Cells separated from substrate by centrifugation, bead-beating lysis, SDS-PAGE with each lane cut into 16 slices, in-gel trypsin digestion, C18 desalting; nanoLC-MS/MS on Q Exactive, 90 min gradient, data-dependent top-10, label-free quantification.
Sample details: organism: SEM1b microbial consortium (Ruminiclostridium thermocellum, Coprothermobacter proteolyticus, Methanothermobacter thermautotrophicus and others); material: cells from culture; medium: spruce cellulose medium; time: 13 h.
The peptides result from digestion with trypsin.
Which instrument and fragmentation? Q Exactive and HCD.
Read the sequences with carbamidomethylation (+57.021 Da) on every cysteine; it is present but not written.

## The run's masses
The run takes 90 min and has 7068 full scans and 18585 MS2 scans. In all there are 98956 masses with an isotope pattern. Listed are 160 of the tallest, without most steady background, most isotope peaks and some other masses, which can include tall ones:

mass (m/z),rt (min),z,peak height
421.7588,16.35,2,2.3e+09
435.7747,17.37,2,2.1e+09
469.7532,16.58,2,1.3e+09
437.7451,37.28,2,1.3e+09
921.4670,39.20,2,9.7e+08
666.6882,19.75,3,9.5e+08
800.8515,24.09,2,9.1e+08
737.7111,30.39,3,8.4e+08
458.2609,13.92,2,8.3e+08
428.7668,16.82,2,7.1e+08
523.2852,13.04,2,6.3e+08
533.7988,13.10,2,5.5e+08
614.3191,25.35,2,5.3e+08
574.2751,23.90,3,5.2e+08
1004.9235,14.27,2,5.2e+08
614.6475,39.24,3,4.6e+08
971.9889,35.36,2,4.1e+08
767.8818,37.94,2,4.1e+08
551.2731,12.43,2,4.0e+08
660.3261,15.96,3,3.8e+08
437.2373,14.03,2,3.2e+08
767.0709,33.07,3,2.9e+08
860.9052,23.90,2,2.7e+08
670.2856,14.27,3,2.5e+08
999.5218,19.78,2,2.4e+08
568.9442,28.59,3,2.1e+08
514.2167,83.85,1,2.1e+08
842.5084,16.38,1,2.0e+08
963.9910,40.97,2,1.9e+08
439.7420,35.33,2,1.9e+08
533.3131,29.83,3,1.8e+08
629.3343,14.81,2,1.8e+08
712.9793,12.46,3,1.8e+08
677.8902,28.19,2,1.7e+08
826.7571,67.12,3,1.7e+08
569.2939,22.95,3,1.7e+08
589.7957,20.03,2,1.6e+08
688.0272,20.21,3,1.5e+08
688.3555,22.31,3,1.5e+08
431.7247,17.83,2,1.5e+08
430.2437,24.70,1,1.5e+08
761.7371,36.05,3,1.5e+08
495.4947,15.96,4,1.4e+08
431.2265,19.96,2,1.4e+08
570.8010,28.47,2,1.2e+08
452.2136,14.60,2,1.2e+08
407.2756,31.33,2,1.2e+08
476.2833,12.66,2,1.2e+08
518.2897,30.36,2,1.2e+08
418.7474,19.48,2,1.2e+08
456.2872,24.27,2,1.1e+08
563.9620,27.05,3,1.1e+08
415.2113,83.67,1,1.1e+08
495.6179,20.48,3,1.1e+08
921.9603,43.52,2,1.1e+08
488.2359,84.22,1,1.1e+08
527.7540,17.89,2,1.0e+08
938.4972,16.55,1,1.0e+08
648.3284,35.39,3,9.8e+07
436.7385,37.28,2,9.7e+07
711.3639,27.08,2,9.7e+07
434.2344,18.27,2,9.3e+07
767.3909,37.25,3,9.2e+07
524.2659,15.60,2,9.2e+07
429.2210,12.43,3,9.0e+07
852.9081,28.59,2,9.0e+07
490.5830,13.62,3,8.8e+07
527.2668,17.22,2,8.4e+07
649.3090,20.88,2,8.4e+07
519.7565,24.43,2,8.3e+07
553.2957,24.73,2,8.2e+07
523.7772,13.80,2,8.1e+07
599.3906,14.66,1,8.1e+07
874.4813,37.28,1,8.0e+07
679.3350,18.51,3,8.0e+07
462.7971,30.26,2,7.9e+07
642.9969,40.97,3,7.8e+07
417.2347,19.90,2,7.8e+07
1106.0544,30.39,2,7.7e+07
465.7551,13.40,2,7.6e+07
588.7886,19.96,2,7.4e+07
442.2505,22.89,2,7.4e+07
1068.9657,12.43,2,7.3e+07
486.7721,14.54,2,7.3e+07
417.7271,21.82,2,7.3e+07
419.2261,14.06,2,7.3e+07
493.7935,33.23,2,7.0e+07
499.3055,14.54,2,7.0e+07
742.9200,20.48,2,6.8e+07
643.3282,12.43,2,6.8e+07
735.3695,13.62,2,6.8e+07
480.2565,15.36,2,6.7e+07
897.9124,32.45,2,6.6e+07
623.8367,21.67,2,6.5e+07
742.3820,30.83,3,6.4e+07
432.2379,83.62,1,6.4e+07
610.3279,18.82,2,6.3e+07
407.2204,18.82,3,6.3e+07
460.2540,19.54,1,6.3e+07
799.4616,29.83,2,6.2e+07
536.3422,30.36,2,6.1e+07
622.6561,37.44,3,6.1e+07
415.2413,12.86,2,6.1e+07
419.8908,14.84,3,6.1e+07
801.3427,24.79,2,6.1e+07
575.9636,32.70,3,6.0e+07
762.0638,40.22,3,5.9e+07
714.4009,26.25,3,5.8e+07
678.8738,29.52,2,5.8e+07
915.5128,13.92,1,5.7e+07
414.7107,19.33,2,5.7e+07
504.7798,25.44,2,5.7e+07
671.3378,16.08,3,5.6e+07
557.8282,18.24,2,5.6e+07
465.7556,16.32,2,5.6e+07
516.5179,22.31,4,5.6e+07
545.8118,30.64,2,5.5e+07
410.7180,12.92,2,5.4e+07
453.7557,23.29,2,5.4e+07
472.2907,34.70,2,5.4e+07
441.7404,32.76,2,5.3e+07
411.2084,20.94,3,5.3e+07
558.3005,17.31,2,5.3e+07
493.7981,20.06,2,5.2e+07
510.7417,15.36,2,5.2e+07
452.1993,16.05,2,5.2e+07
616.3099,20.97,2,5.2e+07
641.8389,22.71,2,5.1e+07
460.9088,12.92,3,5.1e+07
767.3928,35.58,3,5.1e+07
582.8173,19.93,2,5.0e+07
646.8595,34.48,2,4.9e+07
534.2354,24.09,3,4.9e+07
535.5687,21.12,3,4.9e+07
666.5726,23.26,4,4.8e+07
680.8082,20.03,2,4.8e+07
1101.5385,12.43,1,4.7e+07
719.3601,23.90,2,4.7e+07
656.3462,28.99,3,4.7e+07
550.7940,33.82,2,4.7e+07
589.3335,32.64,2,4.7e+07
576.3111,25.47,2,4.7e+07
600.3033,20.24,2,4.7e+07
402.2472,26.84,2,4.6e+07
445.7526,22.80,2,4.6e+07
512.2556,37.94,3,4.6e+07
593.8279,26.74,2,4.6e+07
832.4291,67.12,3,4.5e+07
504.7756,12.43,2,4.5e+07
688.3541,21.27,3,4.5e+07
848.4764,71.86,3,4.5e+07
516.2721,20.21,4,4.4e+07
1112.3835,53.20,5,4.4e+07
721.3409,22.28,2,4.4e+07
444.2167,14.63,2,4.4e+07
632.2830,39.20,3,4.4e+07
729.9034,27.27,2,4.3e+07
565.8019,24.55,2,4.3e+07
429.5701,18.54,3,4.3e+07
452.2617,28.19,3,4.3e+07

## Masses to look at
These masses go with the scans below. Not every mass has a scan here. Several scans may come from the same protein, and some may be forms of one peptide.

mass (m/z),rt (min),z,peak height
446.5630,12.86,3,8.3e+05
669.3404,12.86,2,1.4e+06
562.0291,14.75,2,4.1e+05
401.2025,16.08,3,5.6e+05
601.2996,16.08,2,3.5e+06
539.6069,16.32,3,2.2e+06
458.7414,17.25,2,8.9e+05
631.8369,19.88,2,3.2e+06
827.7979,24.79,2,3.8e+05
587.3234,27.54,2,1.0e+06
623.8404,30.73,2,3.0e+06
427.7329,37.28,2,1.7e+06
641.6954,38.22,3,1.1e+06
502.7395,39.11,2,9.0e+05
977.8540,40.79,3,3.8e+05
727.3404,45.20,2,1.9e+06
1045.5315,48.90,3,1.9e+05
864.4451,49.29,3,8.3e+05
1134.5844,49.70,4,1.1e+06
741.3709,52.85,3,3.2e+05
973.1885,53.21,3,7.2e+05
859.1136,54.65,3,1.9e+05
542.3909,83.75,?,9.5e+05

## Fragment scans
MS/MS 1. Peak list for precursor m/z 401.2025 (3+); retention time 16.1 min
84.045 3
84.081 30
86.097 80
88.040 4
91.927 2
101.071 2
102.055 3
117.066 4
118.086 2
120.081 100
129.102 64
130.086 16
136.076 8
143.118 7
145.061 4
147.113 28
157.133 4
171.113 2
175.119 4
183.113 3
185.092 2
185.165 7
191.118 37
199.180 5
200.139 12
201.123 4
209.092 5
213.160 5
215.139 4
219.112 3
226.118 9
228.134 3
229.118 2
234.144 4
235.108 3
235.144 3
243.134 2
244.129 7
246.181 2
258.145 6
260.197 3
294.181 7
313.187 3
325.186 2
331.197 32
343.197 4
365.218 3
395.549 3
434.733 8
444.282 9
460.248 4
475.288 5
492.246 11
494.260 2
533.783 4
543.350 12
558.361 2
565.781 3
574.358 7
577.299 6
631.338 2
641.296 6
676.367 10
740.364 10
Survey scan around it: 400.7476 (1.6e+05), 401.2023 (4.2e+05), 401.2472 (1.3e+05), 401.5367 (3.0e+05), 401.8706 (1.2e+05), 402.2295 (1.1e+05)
What each peak is: 147.113 y(1), 294.181 y(2), 365.218 y(3), 183.113 y(3)++, 494.260 y(4), 641.296 y(5), 740.364 y(6), 434.733 y(7)++, 492.246 y(8)++, 565.781 y(9)++, 219.112 b(2), 129.102 y(1)-H2O, 130.086 y(1)-NH3, 577.299 y(5)-CH4SO, 676.367 y(6)-CH4SO, 460.248 y(8)-CH4SO++, 533.783 y(9)-CH4SO++, 191.118 a(2), 343.197 DKV internal, 84.045 Imm-E-H2O, 84.081 Imm-K-NH3, 88.040 Imm-D, 102.055 Imm-E, 120.081 Imm-F
Proposed peptides:
1. AFDKVM(ox)EAFK - 99%
From: Formimidoyltetrahydrofolate cyclodeaminase (SAMN05660923_02053, A0A1H3AKE7, Tepidimicrobium xylanilyticum)

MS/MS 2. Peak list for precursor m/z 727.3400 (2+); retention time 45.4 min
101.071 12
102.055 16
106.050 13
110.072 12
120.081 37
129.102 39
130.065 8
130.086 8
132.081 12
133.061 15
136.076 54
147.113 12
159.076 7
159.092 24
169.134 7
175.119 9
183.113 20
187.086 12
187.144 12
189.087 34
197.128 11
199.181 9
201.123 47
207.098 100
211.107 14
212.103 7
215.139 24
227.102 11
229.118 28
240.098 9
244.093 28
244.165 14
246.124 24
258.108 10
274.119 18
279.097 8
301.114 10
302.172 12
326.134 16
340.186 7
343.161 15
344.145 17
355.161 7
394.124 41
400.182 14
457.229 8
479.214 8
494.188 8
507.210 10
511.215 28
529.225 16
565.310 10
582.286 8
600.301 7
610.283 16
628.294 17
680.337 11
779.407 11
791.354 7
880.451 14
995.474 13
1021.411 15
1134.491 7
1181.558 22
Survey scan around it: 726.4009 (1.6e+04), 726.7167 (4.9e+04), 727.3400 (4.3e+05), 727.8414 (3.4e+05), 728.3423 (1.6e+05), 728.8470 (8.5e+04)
What each peak is: 106.050 y(1), 207.098 y(2), 229.118 b(2), 344.145 b(3), 529.225 b(5), 628.294 b(6), 791.354 b(7), 1021.411 b(9), 1134.491 b(10), 189.087 y(2)-H2O, 302.172 y(3)-H2O, 211.107 b(2)-H2O, 326.134 b(3)-H2O, 511.215 b(5)-H2O, 610.283 b(6)-H2O, 102.055 a(1), 201.123 a(2), 600.301 a(6), 187.144 LT-CO internal, 197.128 LT-H2O internal, 215.139 LT internal, 244.093 DQ internal, 279.097 YD internal, 301.114 DQG internal, 343.161 VDQ internal, 394.124 YDD internal, 400.182 VDQG internal, 457.229 DDLL internal, 507.210 YDDL internal, 101.071 Imm-Q, 136.076 Imm-Y
Proposed peptides:
1. EVDQGVYDDLLTS - 99%
From: Large ribosomal subunit protein uL11 (rpl11, O27715, Methanothermobacter thermautotrophicus)

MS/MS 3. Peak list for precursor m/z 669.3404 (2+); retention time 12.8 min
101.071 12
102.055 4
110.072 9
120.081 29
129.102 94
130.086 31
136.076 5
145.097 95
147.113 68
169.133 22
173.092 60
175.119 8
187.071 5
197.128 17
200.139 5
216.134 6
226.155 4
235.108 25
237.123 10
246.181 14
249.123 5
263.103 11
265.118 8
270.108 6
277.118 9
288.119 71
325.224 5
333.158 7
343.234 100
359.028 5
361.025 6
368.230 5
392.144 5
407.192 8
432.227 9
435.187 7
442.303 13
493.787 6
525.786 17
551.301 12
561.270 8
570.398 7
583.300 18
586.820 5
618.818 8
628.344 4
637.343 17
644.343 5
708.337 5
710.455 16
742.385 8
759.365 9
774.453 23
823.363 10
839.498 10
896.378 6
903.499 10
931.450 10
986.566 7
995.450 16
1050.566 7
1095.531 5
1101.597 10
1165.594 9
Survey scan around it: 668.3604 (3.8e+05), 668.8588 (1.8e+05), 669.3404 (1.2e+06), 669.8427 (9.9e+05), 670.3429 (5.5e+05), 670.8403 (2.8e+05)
What each peak is: 147.113 y(1), 246.181 y(2), 343.234 y(3), 442.303 y(4), 570.398 y(5), 774.453 y(7), 903.499 y(8), 1050.566 y(9), 525.786 y(9)++, 1165.594 y(10), 583.300 y(10)++, 618.818 y(11)++, 173.092 b(2), 288.119 b(3), 435.187 b(4), 896.378 b(8), 995.450 b(9), 129.102 y(1)-H2O, 130.086 y(1)-NH3, 325.224 y(3)-H2O, 710.455 y(7)-CH4SO, 839.498 y(8)-CH4SO, 986.566 y(9)-CH4SO, 493.787 y(9)-CH4SO++, 1101.597 y(10)-CH4SO, 551.301 y(10)-CH4SO++, 586.820 y(11)-CH4SO++, 270.108 b(3)-H2O, 931.450 b(9)-CH4SO, 145.097 a(2), 407.192 a(4), 637.343 prec-CH4SO++, 169.133 VP-CO internal, 187.071 AD internal, 197.128 VP internal, 235.108 DF-CO internal, 249.123 FE-CO internal, 263.103 DF internal, 277.118 FE internal, 333.158 GM(ox)K internal, 392.144 DFE internal, 432.227 GM(ox)KV internal, 102.055 Imm-E, 120.081 Imm-F
Proposed peptides:
1. TADFEGM(ox)KVPVK - 99%
From: Large ribosomal subunit protein uL11 (rpl11, O27715, Methanothermobacter thermautotrophicus)

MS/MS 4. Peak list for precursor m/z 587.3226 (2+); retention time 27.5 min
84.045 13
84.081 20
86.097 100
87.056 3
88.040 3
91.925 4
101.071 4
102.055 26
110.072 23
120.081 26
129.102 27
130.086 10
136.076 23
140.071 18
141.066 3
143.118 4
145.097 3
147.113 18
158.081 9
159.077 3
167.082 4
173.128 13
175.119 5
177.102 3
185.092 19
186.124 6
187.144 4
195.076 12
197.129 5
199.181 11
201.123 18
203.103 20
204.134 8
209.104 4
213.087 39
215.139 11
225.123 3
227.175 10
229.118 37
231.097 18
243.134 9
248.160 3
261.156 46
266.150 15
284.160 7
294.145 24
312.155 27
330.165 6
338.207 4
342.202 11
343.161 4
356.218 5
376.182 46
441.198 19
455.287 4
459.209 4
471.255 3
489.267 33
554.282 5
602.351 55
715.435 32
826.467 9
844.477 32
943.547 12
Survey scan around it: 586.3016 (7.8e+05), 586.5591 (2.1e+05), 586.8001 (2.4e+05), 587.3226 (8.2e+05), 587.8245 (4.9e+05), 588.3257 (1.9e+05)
What each peak is: 147.113 y(1), 204.134 y(2), 261.156 y(3), 376.182 y(4), 489.267 y(5), 602.351 y(6), 715.435 y(7), 844.477 y(8), 943.547 y(9), 231.097 b(2), 330.165 b(3), 459.209 b(4), 129.102 y(1)-H2O, 130.086 y(1)-NH3, 186.124 y(2)-H2O, 471.255 y(5)-H2O, 826.467 y(8)-H2O, 213.087 b(2)-H2O, 312.155 b(3)-H2O, 441.198 b(4)-H2O, 554.282 b(5)-H2O, 102.055 a(1), 203.103 a(2), 173.128 TV-CO internal, 199.181 IL-CO internal, 201.123 TV internal, 215.139 EI-CO internal, 225.123 EI-H2O internal, 227.175 IL internal, 229.118 VE internal, 243.134 EI internal, 338.207 EIL-H2O internal, 342.202 VEI internal, 343.161 IDGG internal, 356.218 EIL internal, 455.287 VEIL internal, 84.045 Imm-E-H2O, 84.081 Imm-K-NH3, 86.097 Imm-L/I, 88.040 Imm-D
Proposed peptides:
1. ETVEILIDGGK - 99%
From: Large ribosomal subunit protein uL11 (rpl11, O27715, Methanothermobacter thermautotrophicus)

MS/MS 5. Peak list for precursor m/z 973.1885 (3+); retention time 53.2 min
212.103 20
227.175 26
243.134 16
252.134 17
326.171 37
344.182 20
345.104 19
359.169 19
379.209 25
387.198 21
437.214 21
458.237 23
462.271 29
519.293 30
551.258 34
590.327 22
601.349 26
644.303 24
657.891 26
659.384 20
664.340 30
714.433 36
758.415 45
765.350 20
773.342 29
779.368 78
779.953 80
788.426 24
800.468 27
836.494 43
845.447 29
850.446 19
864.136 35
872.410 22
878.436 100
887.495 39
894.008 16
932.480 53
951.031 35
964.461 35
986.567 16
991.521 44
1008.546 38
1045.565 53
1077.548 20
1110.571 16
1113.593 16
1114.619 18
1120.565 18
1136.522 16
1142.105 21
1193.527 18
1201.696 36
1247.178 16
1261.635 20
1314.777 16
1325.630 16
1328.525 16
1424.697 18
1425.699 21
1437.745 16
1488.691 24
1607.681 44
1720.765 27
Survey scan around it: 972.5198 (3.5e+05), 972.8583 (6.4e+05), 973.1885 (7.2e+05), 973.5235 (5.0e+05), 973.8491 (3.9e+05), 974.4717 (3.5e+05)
What each peak is: 659.384 y(5), 887.495 y(7), 986.567 y(8), 1114.619 y(9), 1261.635 y(10), 1113.593 y(20)++, 1142.105 y(21)++, 1247.178 y(23)++, 788.426 b(9), 252.134 b(3)-H2O
Proposed peptides:
1. ATPGPPLGPAIGPLGIN(deam)MM(ox)QVVEEINRK as its M+1 isotope - 80%
From: Large ribosomal subunit protein uL11 (rpl11, O27715, Methanothermobacter thermautotrophicus), if the peptide is right

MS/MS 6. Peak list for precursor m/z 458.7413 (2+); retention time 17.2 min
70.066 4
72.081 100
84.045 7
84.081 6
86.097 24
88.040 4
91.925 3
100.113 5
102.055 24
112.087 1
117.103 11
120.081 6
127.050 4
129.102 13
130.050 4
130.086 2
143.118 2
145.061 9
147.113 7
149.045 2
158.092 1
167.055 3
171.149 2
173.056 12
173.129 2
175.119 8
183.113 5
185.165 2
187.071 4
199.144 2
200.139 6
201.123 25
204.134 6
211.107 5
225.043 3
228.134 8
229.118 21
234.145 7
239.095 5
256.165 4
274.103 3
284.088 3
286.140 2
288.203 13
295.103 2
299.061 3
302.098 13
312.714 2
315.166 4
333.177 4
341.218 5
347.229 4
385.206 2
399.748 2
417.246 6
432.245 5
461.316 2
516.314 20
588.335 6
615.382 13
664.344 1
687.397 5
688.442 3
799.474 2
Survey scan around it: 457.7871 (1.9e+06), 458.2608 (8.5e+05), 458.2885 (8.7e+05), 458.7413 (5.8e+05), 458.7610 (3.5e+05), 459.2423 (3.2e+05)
What each peak is: 175.119 y(1), 288.203 y(2), 417.246 y(3), 516.314 y(4), 615.382 y(5), 173.056 b(2), 302.098 b(3), 158.092 y(1)-NH3, 284.088 b(3)-H2O, 88.040 a(1), 145.061 a(2), 274.103 a(3), 171.149 VV-CO internal, 187.071 GE internal, 199.144 VV internal, 201.123 EV-CO internal, 211.107 EV-H2O internal, 229.118 EV internal, 286.140 GEV internal, 385.206 GEVV internal, 72.081 Imm-V, 84.045 Imm-E-H2O, 86.097 Imm-L/I, 102.055 Imm-E, 112.087 Imm-R-NH3
Proposed peptides:
1. DGEVVELR - 99%
From: Uncharacterized protein (COPRO5265_0700, B5Y8F1, Coprothermobacter proteolyticus)

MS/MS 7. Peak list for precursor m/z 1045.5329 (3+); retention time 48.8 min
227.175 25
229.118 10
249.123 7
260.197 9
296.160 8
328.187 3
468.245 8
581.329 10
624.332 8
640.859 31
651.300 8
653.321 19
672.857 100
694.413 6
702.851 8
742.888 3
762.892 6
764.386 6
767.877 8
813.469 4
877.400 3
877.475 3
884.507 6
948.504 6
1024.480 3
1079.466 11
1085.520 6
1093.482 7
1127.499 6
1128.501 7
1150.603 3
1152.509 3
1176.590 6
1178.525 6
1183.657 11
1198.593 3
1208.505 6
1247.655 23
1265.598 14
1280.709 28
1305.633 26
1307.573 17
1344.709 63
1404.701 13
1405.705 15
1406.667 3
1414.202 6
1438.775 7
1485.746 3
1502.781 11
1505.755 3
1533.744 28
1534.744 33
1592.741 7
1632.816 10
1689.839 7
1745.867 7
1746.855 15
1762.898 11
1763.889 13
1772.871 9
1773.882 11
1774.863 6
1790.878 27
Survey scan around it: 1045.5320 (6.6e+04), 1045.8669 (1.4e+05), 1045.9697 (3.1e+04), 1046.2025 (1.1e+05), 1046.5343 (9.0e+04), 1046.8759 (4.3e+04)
What each peak is: 260.197 y(2), 651.300 y(5), 764.386 y(6), 877.475 y(7), 948.504 y(8), 1150.603 y(10), 1247.655 y(11), 624.332 y(11)++, 1344.709 y(12), 672.857 y(12)++, 1502.781 y(14), 227.175 b(2), 1176.590 b(10), 1305.633 b(11), 653.321 b(11)++, 1404.701 b(12), 702.851 b(12)++, 1533.744 b(13), 1632.816 b(14), 1689.839 b(15), 1790.878 b(16), 813.469 y(7)-CH4SO, 884.507 y(8)-CH4SO, 1183.657 y(11)-CH4SO, 1280.709 y(12)-CH4SO, 640.859 y(12)-CH4SO++, 1438.775 y(14)-CH4SO, 1485.746 y(14)-NH3, 742.888 y(14)-H2O++, 1772.871 b(16)-H2O, 1505.755 a(13), 1762.898 a(16), 229.118 EV internal, 296.160 TPP internal, 328.187 IVD internal, 468.245 PPTTA internal, 581.329 PPTTAL internal, 1405.705 b(12) isotope, 1534.744 b(13) isotope, 1763.889 a(16) isotope, 1773.882 b(16)-H2O isotope
Proposed peptides:
1. IIVDTDTRDFEVEVGTPPTTALIM(ox)DELK - 99%
From: Large ribosomal subunit protein uL11 (rpl11, O27715, Methanothermobacter thermautotrophicus)

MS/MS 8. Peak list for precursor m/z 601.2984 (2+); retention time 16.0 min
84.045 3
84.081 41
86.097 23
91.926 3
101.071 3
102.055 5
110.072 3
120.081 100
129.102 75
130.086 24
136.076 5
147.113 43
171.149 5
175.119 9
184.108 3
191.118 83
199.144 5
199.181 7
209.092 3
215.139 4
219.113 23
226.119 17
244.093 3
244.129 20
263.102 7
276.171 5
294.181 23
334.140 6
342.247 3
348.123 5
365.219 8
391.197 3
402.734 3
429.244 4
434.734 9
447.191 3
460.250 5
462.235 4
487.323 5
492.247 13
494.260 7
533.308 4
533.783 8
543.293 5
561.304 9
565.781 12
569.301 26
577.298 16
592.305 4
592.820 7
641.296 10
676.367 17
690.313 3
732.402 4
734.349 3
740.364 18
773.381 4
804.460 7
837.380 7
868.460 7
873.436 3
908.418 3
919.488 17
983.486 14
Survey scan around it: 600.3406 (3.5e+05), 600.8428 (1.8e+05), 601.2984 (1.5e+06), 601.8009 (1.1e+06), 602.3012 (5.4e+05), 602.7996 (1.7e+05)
The same neutral mass as scan 1, at another charge and at about the same time. Shared peaks include scan 1's y(2), y(3), y(4), y(5), y(6), y(7)++, y(8)++ and y(9)++.
What each peak is: 147.113 y(1), 294.181 y(2), 365.219 y(3), 494.260 y(4), 641.296 y(5), 740.364 y(6), 868.460 y(7), 434.734 y(7)++, 983.486 y(8), 492.247 y(8)++, 565.781 y(9)++, 219.113 b(2), 334.140 b(3), 462.235 b(4), 561.304 b(5), 837.380 b(7), 908.418 b(8), 129.102 y(1)-H2O, 130.086 y(1)-NH3, 276.171 y(2)-H2O, 577.298 y(5)-CH4SO, 676.367 y(6)-CH4SO, 804.460 y(7)-CH4SO, 402.734 y(7)-CH4SO++, 919.488 y(8)-CH4SO, 460.250 y(8)-CH4SO++, 533.783 y(9)-CH4SO++, 543.293 b(5)-H2O, 773.381 b(7)-CH4SO, 191.118 a(2), 533.308 a(5), 569.301 prec-CH4SO++, 244.129 DK internal, 263.102 FD internal, 348.123 M(ox)EA internal, 391.197 FDK internal, 447.191 VM(ox)EA internal, 84.045 Imm-E-H2O, 84.081 Imm-K-NH3, 102.055 Imm-E, 120.081 Imm-F
Proposed peptides:
1. AFDKVM(ox)EAFK - 99%
From: Formimidoyltetrahydrofolate cyclodeaminase (SAMN05660923_02053, A0A1H3AKE7, Tepidimicrobium xylanilyticum)

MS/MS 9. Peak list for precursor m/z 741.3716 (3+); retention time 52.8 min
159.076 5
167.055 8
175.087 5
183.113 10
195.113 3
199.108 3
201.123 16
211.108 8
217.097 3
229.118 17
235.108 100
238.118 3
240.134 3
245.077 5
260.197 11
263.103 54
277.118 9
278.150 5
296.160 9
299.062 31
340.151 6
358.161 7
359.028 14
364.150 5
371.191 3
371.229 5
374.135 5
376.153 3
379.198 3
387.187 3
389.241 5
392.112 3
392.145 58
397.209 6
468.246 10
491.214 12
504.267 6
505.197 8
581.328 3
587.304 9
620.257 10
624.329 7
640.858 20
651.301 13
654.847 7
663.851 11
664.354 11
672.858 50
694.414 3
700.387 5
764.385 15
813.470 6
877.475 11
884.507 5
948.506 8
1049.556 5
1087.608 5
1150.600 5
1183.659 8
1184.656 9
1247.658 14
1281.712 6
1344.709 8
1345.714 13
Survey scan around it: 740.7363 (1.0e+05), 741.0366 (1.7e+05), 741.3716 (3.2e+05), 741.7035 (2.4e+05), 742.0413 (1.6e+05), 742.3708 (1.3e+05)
What each peak is: 260.197 y(2), 389.241 y(3), 504.267 y(4), 651.301 y(5), 764.385 y(6), 877.475 y(7), 948.506 y(8), 1049.556 y(9), 1150.600 y(10), 1247.658 y(11), 624.329 y(11)++, 1344.709 y(12), 672.858 y(12)++, 263.103 b(2), 392.145 b(3), 491.214 b(4), 620.257 b(5), 371.229 y(3)-H2O, 587.304 y(5)-CH4SO, 700.387 y(6)-CH4SO, 813.470 y(7)-CH4SO, 884.507 y(8)-CH4SO, 1183.659 y(11)-CH4SO, 640.858 y(12)-CH4SO++, 663.851 y(12)-H2O++, 374.135 b(3)-H2O, 235.108 a(2), 364.150 a(3), 159.076 GT internal, 195.113 PP internal, 199.108 TP internal, 201.123 EV-CO internal, 211.108 EV-H2O internal, 229.118 EV internal, 245.077 DE internal, 277.118 FE internal, 278.150 TPP-H2O internal, 296.160 TPP internal, 340.151 EVE-H2O internal, 358.161 EVE internal, 371.191 PTTA internal, 376.153 IM(ox)D internal, 387.187 EVGT internal, 392.112 M(ox)DE internal, 397.209 TPPT internal, 468.246 PPTTA internal, 505.197 IM(ox)DE internal, 581.328 PPTTAL internal, 664.354 y(12)-H2O++ isotope, 1184.656 y(11)-CH4SO isotope, 1345.714 y(12) isotope
Proposed peptides:
1. DFEVEVGTPPTTALIM(ox)DELK as its M+1 isotope - 99%
From: Large ribosomal subunit protein uL11 (rpl11, O27715, Methanothermobacter thermautotrophicus)

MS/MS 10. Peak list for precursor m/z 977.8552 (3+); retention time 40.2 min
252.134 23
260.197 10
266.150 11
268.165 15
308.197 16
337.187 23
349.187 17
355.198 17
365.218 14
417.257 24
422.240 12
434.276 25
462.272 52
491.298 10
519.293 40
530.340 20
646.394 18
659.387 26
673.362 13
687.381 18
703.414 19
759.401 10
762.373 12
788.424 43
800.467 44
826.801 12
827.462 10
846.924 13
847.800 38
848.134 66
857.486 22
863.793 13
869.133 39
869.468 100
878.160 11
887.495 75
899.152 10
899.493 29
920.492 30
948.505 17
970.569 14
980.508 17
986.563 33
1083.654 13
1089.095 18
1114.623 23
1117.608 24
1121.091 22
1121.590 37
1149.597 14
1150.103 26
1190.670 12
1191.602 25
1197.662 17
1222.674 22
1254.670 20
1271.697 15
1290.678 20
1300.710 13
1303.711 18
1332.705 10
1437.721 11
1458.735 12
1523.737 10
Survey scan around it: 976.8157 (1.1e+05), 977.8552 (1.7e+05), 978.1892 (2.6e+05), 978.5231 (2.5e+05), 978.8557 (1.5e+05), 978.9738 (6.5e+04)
What each peak is: 417.257 y(3), 530.340 y(4), 659.387 y(5), 887.495 y(7), 986.563 y(8), 1114.623 y(9), 846.924 y(14)++, 980.508 y(17)++, 1121.091 y(20)++, 1149.597 y(21)++, 1254.670 y(23)++, 920.492 y(26)+++, 788.424 b(9), 1197.662 y(10)-CH4SO, 1458.735 y(12)-CH4SO, 948.505 y(17)-CH4SO++, 1089.095 y(20)-CH4SO++, 1117.608 y(21)-CH4SO++, 1222.674 y(23)-CH4SO++, 252.134 b(3)-H2O, 673.362 b(8)-H2O, 268.165 PLG internal, 308.197 PPL internal, 349.187 PGPP internal, 365.218 GPPL internal, 462.272 PGPPL internal, 519.293 PGPPLG internal, 1121.590 y(20)++ isotope, 1150.103 y(21)++ isotope
Proposed peptides:
1. ATPGPPLGPAIGPLGINM(ox)M(ox)QVVEEINRK - 90%
From: Large ribosomal subunit protein uL11 (rpl11, O27715, Methanothermobacter thermautotrophicus)

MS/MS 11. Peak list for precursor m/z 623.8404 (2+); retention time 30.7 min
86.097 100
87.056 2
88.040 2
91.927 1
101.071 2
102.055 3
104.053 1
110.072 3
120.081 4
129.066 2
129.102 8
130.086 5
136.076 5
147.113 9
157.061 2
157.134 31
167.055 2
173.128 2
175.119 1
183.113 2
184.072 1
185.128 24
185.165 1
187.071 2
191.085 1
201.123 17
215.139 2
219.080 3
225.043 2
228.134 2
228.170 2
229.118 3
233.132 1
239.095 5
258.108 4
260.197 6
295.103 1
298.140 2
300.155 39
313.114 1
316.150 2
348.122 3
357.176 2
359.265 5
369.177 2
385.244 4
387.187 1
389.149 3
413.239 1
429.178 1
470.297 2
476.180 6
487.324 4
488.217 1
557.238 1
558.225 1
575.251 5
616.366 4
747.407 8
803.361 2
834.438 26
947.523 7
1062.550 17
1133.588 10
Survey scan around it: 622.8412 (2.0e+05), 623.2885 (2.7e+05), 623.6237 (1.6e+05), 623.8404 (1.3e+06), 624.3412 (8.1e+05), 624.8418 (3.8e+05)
What each peak is: 147.113 y(1), 260.197 y(2), 359.265 y(3), 487.324 y(4), 616.366 y(5), 747.407 y(6), 834.438 y(7), 947.523 y(8), 1062.550 y(9), 1133.588 y(10), 185.128 b(2), 300.155 b(3), 413.239 b(4), 129.102 y(1)-H2O, 130.086 y(1)-NH3, 470.297 y(4)-NH3, 157.134 a(2), 385.244 a(4), 173.128 IS-CO internal, 183.113 IS-H2O internal, 187.071 AD internal, 191.085 SM-CO internal, 201.123 IS internal, 219.080 SM internal, 228.134 QV internal, 229.118 DI internal, 258.108 EQ internal, 298.140 DIS-H2O internal, 316.150 DIS internal, 348.122 SME internal, 357.176 EQV internal, 387.187 ADIS internal, 389.149 MEQ internal, 476.180 SMEQ internal, 488.217 MEQV internal, 86.097 Imm-L/I, 88.040 Imm-D, 101.071 Imm-Q, 102.055 Imm-E, 104.053 Imm-M
Proposed peptides:
1. IADISMEQVLK - 99%
From: Large ribosomal subunit protein uL11 (rpl11, O27715, Methanothermobacter thermautotrophicus)

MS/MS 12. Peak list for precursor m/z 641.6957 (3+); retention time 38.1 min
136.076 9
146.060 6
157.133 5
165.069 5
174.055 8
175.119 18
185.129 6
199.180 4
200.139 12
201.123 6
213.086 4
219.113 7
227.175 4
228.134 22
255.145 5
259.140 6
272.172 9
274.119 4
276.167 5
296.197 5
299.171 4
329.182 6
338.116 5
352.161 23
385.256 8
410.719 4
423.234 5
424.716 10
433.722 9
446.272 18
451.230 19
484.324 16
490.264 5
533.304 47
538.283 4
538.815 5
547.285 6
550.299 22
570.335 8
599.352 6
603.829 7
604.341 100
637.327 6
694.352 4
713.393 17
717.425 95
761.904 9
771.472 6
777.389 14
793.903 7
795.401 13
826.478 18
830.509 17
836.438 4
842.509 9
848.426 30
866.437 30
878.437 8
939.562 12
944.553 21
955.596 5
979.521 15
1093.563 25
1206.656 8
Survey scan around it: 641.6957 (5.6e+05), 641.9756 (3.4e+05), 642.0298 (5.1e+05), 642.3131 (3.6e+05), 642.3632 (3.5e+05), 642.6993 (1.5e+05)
What each peak is: 175.119 y(1), 276.167 y(2), 446.272 y(4), 533.304 y(5), 604.341 y(6), 717.425 y(7), 830.509 y(8), 944.553 y(9), 352.161 b(3), 451.230 b(4), 550.299 b(5), 637.327 b(6), 694.352 b(7), 795.401 b(8), 866.437 b(9), 433.722 b(9)++, 979.521 b(10), 490.264 b(10)++, 1093.563 b(11), 547.285 b(11)++, 1206.656 b(12), 603.829 b(12)++, 259.140 y(2)-NH3, 777.389 b(8)-H2O, 848.426 b(9)-H2O, 424.716 b(9)-H2O++, 538.283 b(11)-H2O++, 423.234 a(4), 157.133 AL-CO internal, 185.129 AL internal, 199.180 IL-CO internal, 200.139 LN-CO internal, 227.175 IL internal, 228.134 LN internal, 299.171 ALN internal, 329.182 LASG internal
Proposed peptides:
1. VDHVVSGTALNILASGLTR - 99%
From: Sugar ABC transporter permease (COPRO5265_0856, B5Y8U7, Coprothermobacter proteolyticus)

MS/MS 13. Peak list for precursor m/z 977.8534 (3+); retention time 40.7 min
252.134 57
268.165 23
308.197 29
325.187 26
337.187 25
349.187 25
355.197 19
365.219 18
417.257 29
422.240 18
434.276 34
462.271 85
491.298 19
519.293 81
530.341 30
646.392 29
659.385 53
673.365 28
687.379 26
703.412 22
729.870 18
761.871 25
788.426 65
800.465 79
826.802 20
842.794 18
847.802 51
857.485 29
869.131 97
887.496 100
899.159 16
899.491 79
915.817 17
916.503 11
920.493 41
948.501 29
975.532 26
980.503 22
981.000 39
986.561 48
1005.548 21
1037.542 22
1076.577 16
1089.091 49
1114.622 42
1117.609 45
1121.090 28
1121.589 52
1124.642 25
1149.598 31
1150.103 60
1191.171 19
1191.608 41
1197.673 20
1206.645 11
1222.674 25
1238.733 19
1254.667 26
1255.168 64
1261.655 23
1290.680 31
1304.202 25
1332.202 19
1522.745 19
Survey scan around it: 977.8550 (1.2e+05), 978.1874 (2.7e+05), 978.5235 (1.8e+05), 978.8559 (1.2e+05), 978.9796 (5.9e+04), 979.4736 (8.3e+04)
Same precursor as scan 10 and at about the same time. Recurring here: that scan's y(7), y(8), y(9), y(17)++, y(20)++, y(21)++, y(23)++ and y(26)+++.
What each peak is: 417.257 y(3), 530.341 y(4), 659.385 y(5), 887.496 y(7), 986.561 y(8), 1114.622 y(9), 1261.655 y(10), 1522.745 y(12), 761.871 y(12)++, 980.503 y(17)++, 1121.090 y(20)++, 1149.598 y(21)++, 1254.667 y(23)++, 920.493 y(26)+++, 788.426 b(9), 729.870 y(12)-CH4SO++, 948.501 y(17)-CH4SO++, 1089.091 y(20)-CH4SO++, 1117.609 y(21)-CH4SO++, 1222.674 y(23)-CH4SO++, 252.134 b(3)-H2O, 673.365 b(8)-H2O, 268.165 PLG internal, 308.197 PPL internal, 325.187 GPLG internal, 349.187 PGPP internal, 365.219 GPPL internal, 462.271 PGPPL internal, 519.293 PGPPLG internal, 981.000 y(17)++ isotope, 1121.589 y(20)++ isotope, 1150.103 y(21)++ isotope, 1255.168 y(23)++ isotope
Proposed peptides:
1. ATPGPPLGPAIGPLGINM(ox)M(ox)QVVEEINRK - 90%
From: Large ribosomal subunit protein uL11 (rpl11, O27715, Methanothermobacter thermautotrophicus)

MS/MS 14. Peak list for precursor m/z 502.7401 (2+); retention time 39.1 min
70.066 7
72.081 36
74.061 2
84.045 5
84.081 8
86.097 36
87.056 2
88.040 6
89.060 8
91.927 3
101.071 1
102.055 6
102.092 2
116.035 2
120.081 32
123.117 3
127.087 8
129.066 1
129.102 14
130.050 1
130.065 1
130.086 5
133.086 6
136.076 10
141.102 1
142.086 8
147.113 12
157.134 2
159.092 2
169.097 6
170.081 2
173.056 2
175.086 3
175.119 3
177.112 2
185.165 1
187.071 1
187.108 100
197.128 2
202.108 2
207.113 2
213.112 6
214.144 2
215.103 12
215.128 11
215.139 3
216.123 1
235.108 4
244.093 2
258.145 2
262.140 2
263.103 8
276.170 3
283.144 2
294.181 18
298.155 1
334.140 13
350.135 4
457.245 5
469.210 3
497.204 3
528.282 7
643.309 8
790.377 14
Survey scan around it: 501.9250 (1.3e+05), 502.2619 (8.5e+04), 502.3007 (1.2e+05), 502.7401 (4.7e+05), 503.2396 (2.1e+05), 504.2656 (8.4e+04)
What each peak is: 147.113 y(1), 294.181 y(2), 457.245 y(3), 528.282 y(4), 643.309 y(5), 790.377 y(6), 215.103 b(2), 129.102 y(1)-H2O, 130.086 y(1)-NH3, 276.170 y(2)-H2O, 88.040 a(1), 187.108 a(2), 187.071 DA internal, 207.113 AY-CO internal, 235.108 AY internal, 263.103 FD internal, 334.140 FDA internal, 350.135 DAY internal, 497.204 FDAY internal, 72.081 Imm-V, 84.081 Imm-K-NH3, 120.081 Imm-F, 136.076 Imm-Y
Proposed peptides:
1. DVFDAYFK - 99%
From: Class II aldolase/adducin family protein (Cthe_0319, A3DC78, Acetivibrio thermocellus)

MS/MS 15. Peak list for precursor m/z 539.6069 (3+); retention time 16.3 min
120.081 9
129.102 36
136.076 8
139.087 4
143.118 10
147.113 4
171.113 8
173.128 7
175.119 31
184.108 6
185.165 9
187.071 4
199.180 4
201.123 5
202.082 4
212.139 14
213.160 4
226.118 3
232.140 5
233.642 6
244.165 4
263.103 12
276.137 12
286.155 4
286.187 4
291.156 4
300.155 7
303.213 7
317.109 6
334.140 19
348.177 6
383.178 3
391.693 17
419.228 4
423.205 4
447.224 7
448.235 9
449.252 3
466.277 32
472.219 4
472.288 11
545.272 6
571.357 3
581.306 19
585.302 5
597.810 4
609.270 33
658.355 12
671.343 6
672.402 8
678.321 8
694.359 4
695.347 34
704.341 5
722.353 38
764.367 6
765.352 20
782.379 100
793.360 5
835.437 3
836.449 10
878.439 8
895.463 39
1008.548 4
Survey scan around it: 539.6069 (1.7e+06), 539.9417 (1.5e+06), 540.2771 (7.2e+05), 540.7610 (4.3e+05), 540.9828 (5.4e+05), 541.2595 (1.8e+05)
What each peak is: 175.119 y(1), 303.213 y(2), 466.277 y(3), 233.642 y(3)++, 581.306 y(4), 291.156 y(4)++, 695.347 y(5), 348.177 y(5)++, 782.379 y(6), 391.693 y(6)++, 895.463 y(7), 448.235 y(7)++, 1008.548 y(8), 597.810 y(10)++, 671.343 y(11)++, 276.137 b(2), 423.205 b(3), 609.270 b(5), 722.353 b(6), 835.437 b(7), 286.187 y(2)-NH3, 449.252 y(3)-NH3, 678.321 y(5)-NH3, 764.367 y(6)-H2O, 765.352 y(6)-NH3, 383.178 y(6)-NH3++, 878.439 y(7)-NH3, 212.139 b(2)-CH4SO, 545.272 b(5)-CH4SO, 658.355 b(6)-CH4SO, 704.341 b(6)-H2O, 694.359 a(6), 173.128 LS-CO internal, 187.071 DA internal, 201.123 LS internal, 202.082 SN internal, 263.103 FD internal, 300.155 DAL internal, 317.109 SND internal, 334.140 FDA internal, 447.224 FDAL internal, 120.081 Imm-F, 136.076 Imm-Y
Proposed peptides:
1. M(ox)KFDALLSNDYKR - 98%
From: Large ribosomal subunit protein uL11 (rpl11, O27715, Methanothermobacter thermautotrophicus)

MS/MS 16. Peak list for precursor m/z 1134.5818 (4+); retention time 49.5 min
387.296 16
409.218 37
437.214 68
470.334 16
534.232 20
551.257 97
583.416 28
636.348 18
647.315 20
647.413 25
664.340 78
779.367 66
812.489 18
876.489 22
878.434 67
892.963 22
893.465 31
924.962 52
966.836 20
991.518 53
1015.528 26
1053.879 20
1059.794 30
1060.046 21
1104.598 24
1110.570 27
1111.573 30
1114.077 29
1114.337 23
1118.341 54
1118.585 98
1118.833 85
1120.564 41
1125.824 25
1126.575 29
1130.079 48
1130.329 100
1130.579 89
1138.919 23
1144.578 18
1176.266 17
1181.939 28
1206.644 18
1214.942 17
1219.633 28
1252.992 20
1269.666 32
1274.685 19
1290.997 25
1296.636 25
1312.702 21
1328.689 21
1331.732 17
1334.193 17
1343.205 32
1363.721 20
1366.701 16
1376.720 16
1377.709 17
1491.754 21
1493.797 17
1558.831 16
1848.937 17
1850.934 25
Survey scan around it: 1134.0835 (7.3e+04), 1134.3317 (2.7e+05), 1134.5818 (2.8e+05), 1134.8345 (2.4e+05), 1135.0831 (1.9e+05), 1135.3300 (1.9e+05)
What each peak is: nothing assigned
Proposed peptides: not identified

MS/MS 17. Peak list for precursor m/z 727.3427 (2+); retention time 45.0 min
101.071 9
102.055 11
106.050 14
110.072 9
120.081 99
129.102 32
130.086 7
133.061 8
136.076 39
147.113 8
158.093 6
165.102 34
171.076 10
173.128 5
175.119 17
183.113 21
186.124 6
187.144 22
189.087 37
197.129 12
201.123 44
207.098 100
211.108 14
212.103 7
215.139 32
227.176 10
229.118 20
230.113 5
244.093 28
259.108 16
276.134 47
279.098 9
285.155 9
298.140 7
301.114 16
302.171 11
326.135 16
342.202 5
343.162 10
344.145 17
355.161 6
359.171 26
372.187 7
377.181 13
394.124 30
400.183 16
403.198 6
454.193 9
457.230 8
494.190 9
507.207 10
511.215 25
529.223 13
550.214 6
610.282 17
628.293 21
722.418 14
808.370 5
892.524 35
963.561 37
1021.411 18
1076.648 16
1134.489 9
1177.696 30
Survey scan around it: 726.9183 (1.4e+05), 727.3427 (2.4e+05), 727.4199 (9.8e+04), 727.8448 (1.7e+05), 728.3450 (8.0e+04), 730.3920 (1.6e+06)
Same precursor as scan 2 and at about the same time. Shared peaks include that scan's b(2), b(3), b(5), b(6), b(9), b(10), y(1) and y(2).
What each peak is: 106.050 y(1), 207.098 y(2), 229.118 b(2), 344.145 b(3), 529.223 b(5), 628.293 b(6), 1021.411 b(9), 1134.489 b(10), 189.087 y(2)-H2O, 302.171 y(3)-H2O, 808.370 y(7)-H2O, 211.108 b(2)-H2O, 326.135 b(3)-H2O, 454.193 b(4)-H2O, 511.215 b(5)-H2O, 610.282 b(6)-H2O, 102.055 a(1), 201.123 a(2), 285.155 QGV internal, 301.114 DQG internal, 342.202 DLL internal, 343.162 VDQ internal, 394.124 YDD internal, 400.183 VDQG internal, 457.230 DDLL internal, 507.207 YDDL internal, 101.071 Imm-Q, 136.076 Imm-Y
Proposed peptides:
1. EVDQGVYDDLLTS - 99%
From: Large ribosomal subunit protein uL11 (rpl11, O27715, Methanothermobacter thermautotrophicus)
Likely interfering peptide: FQTIAGISYALLR, charge 2, m/z 726.92; its peaks: 175.119 y(1), 276.134 b(2), 377.181 b(3), 722.418 y(6), 892.524 y(8), 963.561 y(9), 1076.648 y(10), 1177.696 y(11)

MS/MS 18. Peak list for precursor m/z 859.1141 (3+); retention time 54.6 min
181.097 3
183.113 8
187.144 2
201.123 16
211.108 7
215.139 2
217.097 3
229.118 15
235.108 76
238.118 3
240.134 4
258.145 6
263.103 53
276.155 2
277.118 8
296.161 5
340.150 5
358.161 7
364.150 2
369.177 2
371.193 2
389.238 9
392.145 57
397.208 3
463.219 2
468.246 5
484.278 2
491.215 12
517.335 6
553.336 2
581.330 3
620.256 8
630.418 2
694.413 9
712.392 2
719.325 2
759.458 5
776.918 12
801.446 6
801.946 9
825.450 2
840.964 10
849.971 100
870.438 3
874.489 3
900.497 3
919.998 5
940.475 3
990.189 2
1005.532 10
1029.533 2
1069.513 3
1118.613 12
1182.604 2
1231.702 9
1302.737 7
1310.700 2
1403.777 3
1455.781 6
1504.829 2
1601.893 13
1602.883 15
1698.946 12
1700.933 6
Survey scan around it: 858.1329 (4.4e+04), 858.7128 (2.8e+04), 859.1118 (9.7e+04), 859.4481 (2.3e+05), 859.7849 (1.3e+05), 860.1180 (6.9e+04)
What each peak is: 276.155 y(2), 389.238 y(3), 517.335 y(4), 630.418 y(5), 759.458 y(6), 874.489 y(7), 1005.532 y(8), 1118.613 y(9), 1231.702 y(10), 1302.737 y(11), 1403.777 y(12), 1504.829 y(13), 1601.893 y(14), 801.446 y(14)++, 1698.946 y(15), 849.971 y(15)++, 900.497 y(16)++, 263.103 b(2), 392.145 b(3), 491.215 b(4), 620.256 b(5), 719.325 b(6), 258.145 y(2)-H2O, 840.964 y(15)-H2O++, 919.998 y(17)-H2O++, 235.108 a(2), 364.150 a(3), 463.219 a(4), 201.123 EV-CO internal, 211.108 EV-H2O internal, 229.118 EV internal, 277.118 FE internal, 296.161 TPP internal, 340.150 EVE-H2O internal, 358.161 EVE internal, 371.193 PTTA internal, 397.208 TPPT internal, 468.246 PPTTA internal, 484.278 PTTAL internal, 581.330 PPTTAL internal, 801.946 y(14)++ isotope, 1602.883 y(14) isotope
Proposed peptides:
1. DFEVEVGTPPTTALIMDELKLEK - 99%
From: Large ribosomal subunit protein uL11 (rpl11, O27715, Methanothermobacter thermautotrophicus)

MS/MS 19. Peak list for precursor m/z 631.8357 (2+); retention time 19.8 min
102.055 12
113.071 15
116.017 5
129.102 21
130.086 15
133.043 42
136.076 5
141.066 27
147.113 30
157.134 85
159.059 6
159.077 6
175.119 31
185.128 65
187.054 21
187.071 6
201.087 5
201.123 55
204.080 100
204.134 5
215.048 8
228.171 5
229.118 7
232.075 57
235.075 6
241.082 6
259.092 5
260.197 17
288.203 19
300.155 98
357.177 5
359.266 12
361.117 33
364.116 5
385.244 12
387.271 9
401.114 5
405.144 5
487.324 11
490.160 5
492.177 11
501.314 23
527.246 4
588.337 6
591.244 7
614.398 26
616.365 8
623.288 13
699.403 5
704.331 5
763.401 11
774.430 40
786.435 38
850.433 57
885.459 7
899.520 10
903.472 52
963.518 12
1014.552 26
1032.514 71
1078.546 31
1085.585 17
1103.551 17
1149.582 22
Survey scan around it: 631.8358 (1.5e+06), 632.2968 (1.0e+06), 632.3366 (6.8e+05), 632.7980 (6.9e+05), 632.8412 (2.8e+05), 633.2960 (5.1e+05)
Compared with scan 11, this peptide measures about 15.99 Da heavier. The peaks in common include scan 11's b(2), b(3), y(1), y(2), y(3), y(4) and y(5). Moved by the same mass: that scan's y(6) to 763.401, y(7) to 850.433, y(8) to 963.518, y(9) to 1078.546, y(10) to 1149.582.
What each peak is: 147.113 y(1), 260.197 y(2), 359.266 y(3), 487.324 y(4), 616.365 y(5), 763.401 y(6), 850.433 y(7), 963.518 y(8), 1078.546 y(9), 1149.582 y(10), 185.128 b(2), 300.155 b(3), 129.102 y(1)-H2O, 130.086 y(1)-NH3, 699.403 y(6)-CH4SO, 786.435 y(7)-CH4SO, 899.520 y(8)-CH4SO, 1014.552 y(9)-CH4SO, 1085.585 y(10)-CH4SO, 157.134 a(2), 357.177 EQV internal, 364.116 SM(ox)E internal, 405.144 M(ox)EQ internal, 492.177 SM(ox)EQ internal, 102.055 Imm-E
Proposed peptides:
1. IADISM(ox)EQVLK - 99%
From: Large ribosomal subunit protein uL11 (rpl11, O27715, Methanothermobacter thermautotrophicus)

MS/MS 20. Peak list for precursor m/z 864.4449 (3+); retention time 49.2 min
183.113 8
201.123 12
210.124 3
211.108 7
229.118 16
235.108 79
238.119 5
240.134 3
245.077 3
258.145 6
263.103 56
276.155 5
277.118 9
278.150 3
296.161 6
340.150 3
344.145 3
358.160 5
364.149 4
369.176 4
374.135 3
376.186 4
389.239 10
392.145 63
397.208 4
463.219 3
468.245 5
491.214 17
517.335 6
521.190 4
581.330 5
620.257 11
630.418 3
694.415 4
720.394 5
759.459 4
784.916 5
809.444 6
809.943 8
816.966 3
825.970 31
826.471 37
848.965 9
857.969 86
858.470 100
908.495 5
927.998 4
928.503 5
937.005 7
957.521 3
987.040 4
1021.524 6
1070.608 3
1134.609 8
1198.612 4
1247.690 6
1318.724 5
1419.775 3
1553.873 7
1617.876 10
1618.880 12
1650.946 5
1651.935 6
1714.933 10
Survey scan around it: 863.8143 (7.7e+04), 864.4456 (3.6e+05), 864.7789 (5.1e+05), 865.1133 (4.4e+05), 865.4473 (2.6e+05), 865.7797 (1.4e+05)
Relative to scan 18, this peptide measures about 15.99 Da heavier. Recurring here: scan 18's b(3), b(4), b(5), y(2), y(3), y(4), y(5) and y(6). Moved by the same mass: that scan's y(8) to 1021.524, y(9) to 1134.609, y(10) to 1247.690, y(11) to 1318.724, y(12) to 1419.775.
What each peak is: 276.155 y(2), 389.239 y(3), 517.335 y(4), 630.418 y(5), 759.459 y(6), 1021.524 y(8), 1134.609 y(9), 1247.690 y(10), 1318.724 y(11), 1419.775 y(12), 1617.876 y(14), 809.444 y(14)++, 1714.933 y(15), 857.969 y(15)++, 908.495 y(16)++, 937.005 y(17)++, 263.103 b(2), 392.145 b(3), 491.214 b(4), 620.257 b(5), 258.145 y(2)-H2O, 957.521 y(8)-CH4SO, 1070.608 y(9)-CH4SO, 1553.873 y(14)-CH4SO, 825.970 y(15)-CH4SO++, 848.965 y(15)-H2O++, 927.998 y(17)-H2O++, 374.135 b(3)-H2O, 235.108 a(2), 364.149 a(3), 463.219 a(4), 201.123 EV-CO internal, 211.108 EV-H2O internal, 229.118 EV internal, 245.077 DE internal, 277.118 FE internal, 278.150 TPP-H2O internal, 296.161 TPP internal, 340.150 EVE-H2O internal, 358.160 EVE internal, 376.186 FEV internal, 397.208 TPPT internal, 468.245 PPTTA internal, 581.330 PPTTAL internal, 809.943 y(14)++ isotope, 826.471 y(15)-CH4SO++ isotope, 858.470 y(15)++ isotope, 928.503 y(17)-H2O++ isotope, 1618.880 y(14) isotope
Proposed peptides:
1. DFEVEVGTPPTTALIM(ox)DELKLEK - 99%
From: Large ribosomal subunit protein uL11 (rpl11, O27715, Methanothermobacter thermautotrophicus)

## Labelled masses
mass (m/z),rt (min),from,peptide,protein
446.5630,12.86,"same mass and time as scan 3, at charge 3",TADFEGM(ox)KVPVK,rpl11
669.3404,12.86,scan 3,TADFEGM(ox)KVPVK,rpl11
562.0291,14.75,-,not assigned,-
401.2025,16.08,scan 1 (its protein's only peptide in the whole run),AFDKVM(ox)EAFK,Formimidoyltetrahydrofolate cyclodeaminase (A0A1H3AKE7) (rests on one peptide)
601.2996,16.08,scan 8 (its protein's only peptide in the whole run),AFDKVM(ox)EAFK,Formimidoyltetrahydrofolate cyclodeaminase (A0A1H3AKE7) (rests on one peptide)
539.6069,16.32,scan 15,M(ox)KFDALLSNDYKR,rpl11
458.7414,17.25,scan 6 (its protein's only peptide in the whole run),DGEVVELR,Uncharacterized protein (B5Y8F1) (rests on one peptide)
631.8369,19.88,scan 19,IADISM(ox)EQVLK,rpl11
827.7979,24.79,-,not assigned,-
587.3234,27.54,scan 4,ETVEILIDGGK,rpl11
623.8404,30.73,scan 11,IADISMEQVLK,rpl11
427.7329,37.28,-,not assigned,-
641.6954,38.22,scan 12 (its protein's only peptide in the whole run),VDHVVSGTALNILASGLTR,Sugar ABC transporter permease (B5Y8U7) (rests on one peptide)
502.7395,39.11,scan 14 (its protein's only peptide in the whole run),DVFDAYFK,Class II aldolase/adducin family protein (A3DC78) (rests on one peptide)
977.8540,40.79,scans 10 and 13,ATPGPPLGPAIGPLGINM(ox)M(ox)QVVEEINRK,rpl11
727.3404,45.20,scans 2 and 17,EVDQGVYDDLLTS,rpl11
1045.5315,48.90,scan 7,IIVDTDTRDFEVEVGTPPTTALIM(ox)DELK,rpl11
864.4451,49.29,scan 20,DFEVEVGTPPTTALIM(ox)DELKLEK,rpl11
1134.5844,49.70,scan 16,not assigned,-
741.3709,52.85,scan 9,DFEVEVGTPPTTALIM(ox)DELK as its M+1 isotope,rpl11
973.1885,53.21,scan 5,ATPGPPLGPAIGPLGIN(deam)MM(ox)QVVEEINRK as its M+1 isotope (uncertain),"rpl11, if the peptide is right"
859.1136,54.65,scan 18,DFEVEVGTPPTTALIMDELKLEK,rpl11
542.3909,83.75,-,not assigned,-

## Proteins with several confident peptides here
- Scans 2, 3, 4, 7, 9, 10, 11, 13, 15, 17, 18, 19 and 20: 9 peptides of Large ribosomal subunit protein uL11 (rpl11, O27715, Methanothermobacter thermautotrophicus). These scans cover residues 4-85, 95-105, 109-121 and 148-160 of its 160 residues. Scan 5 may belong here too.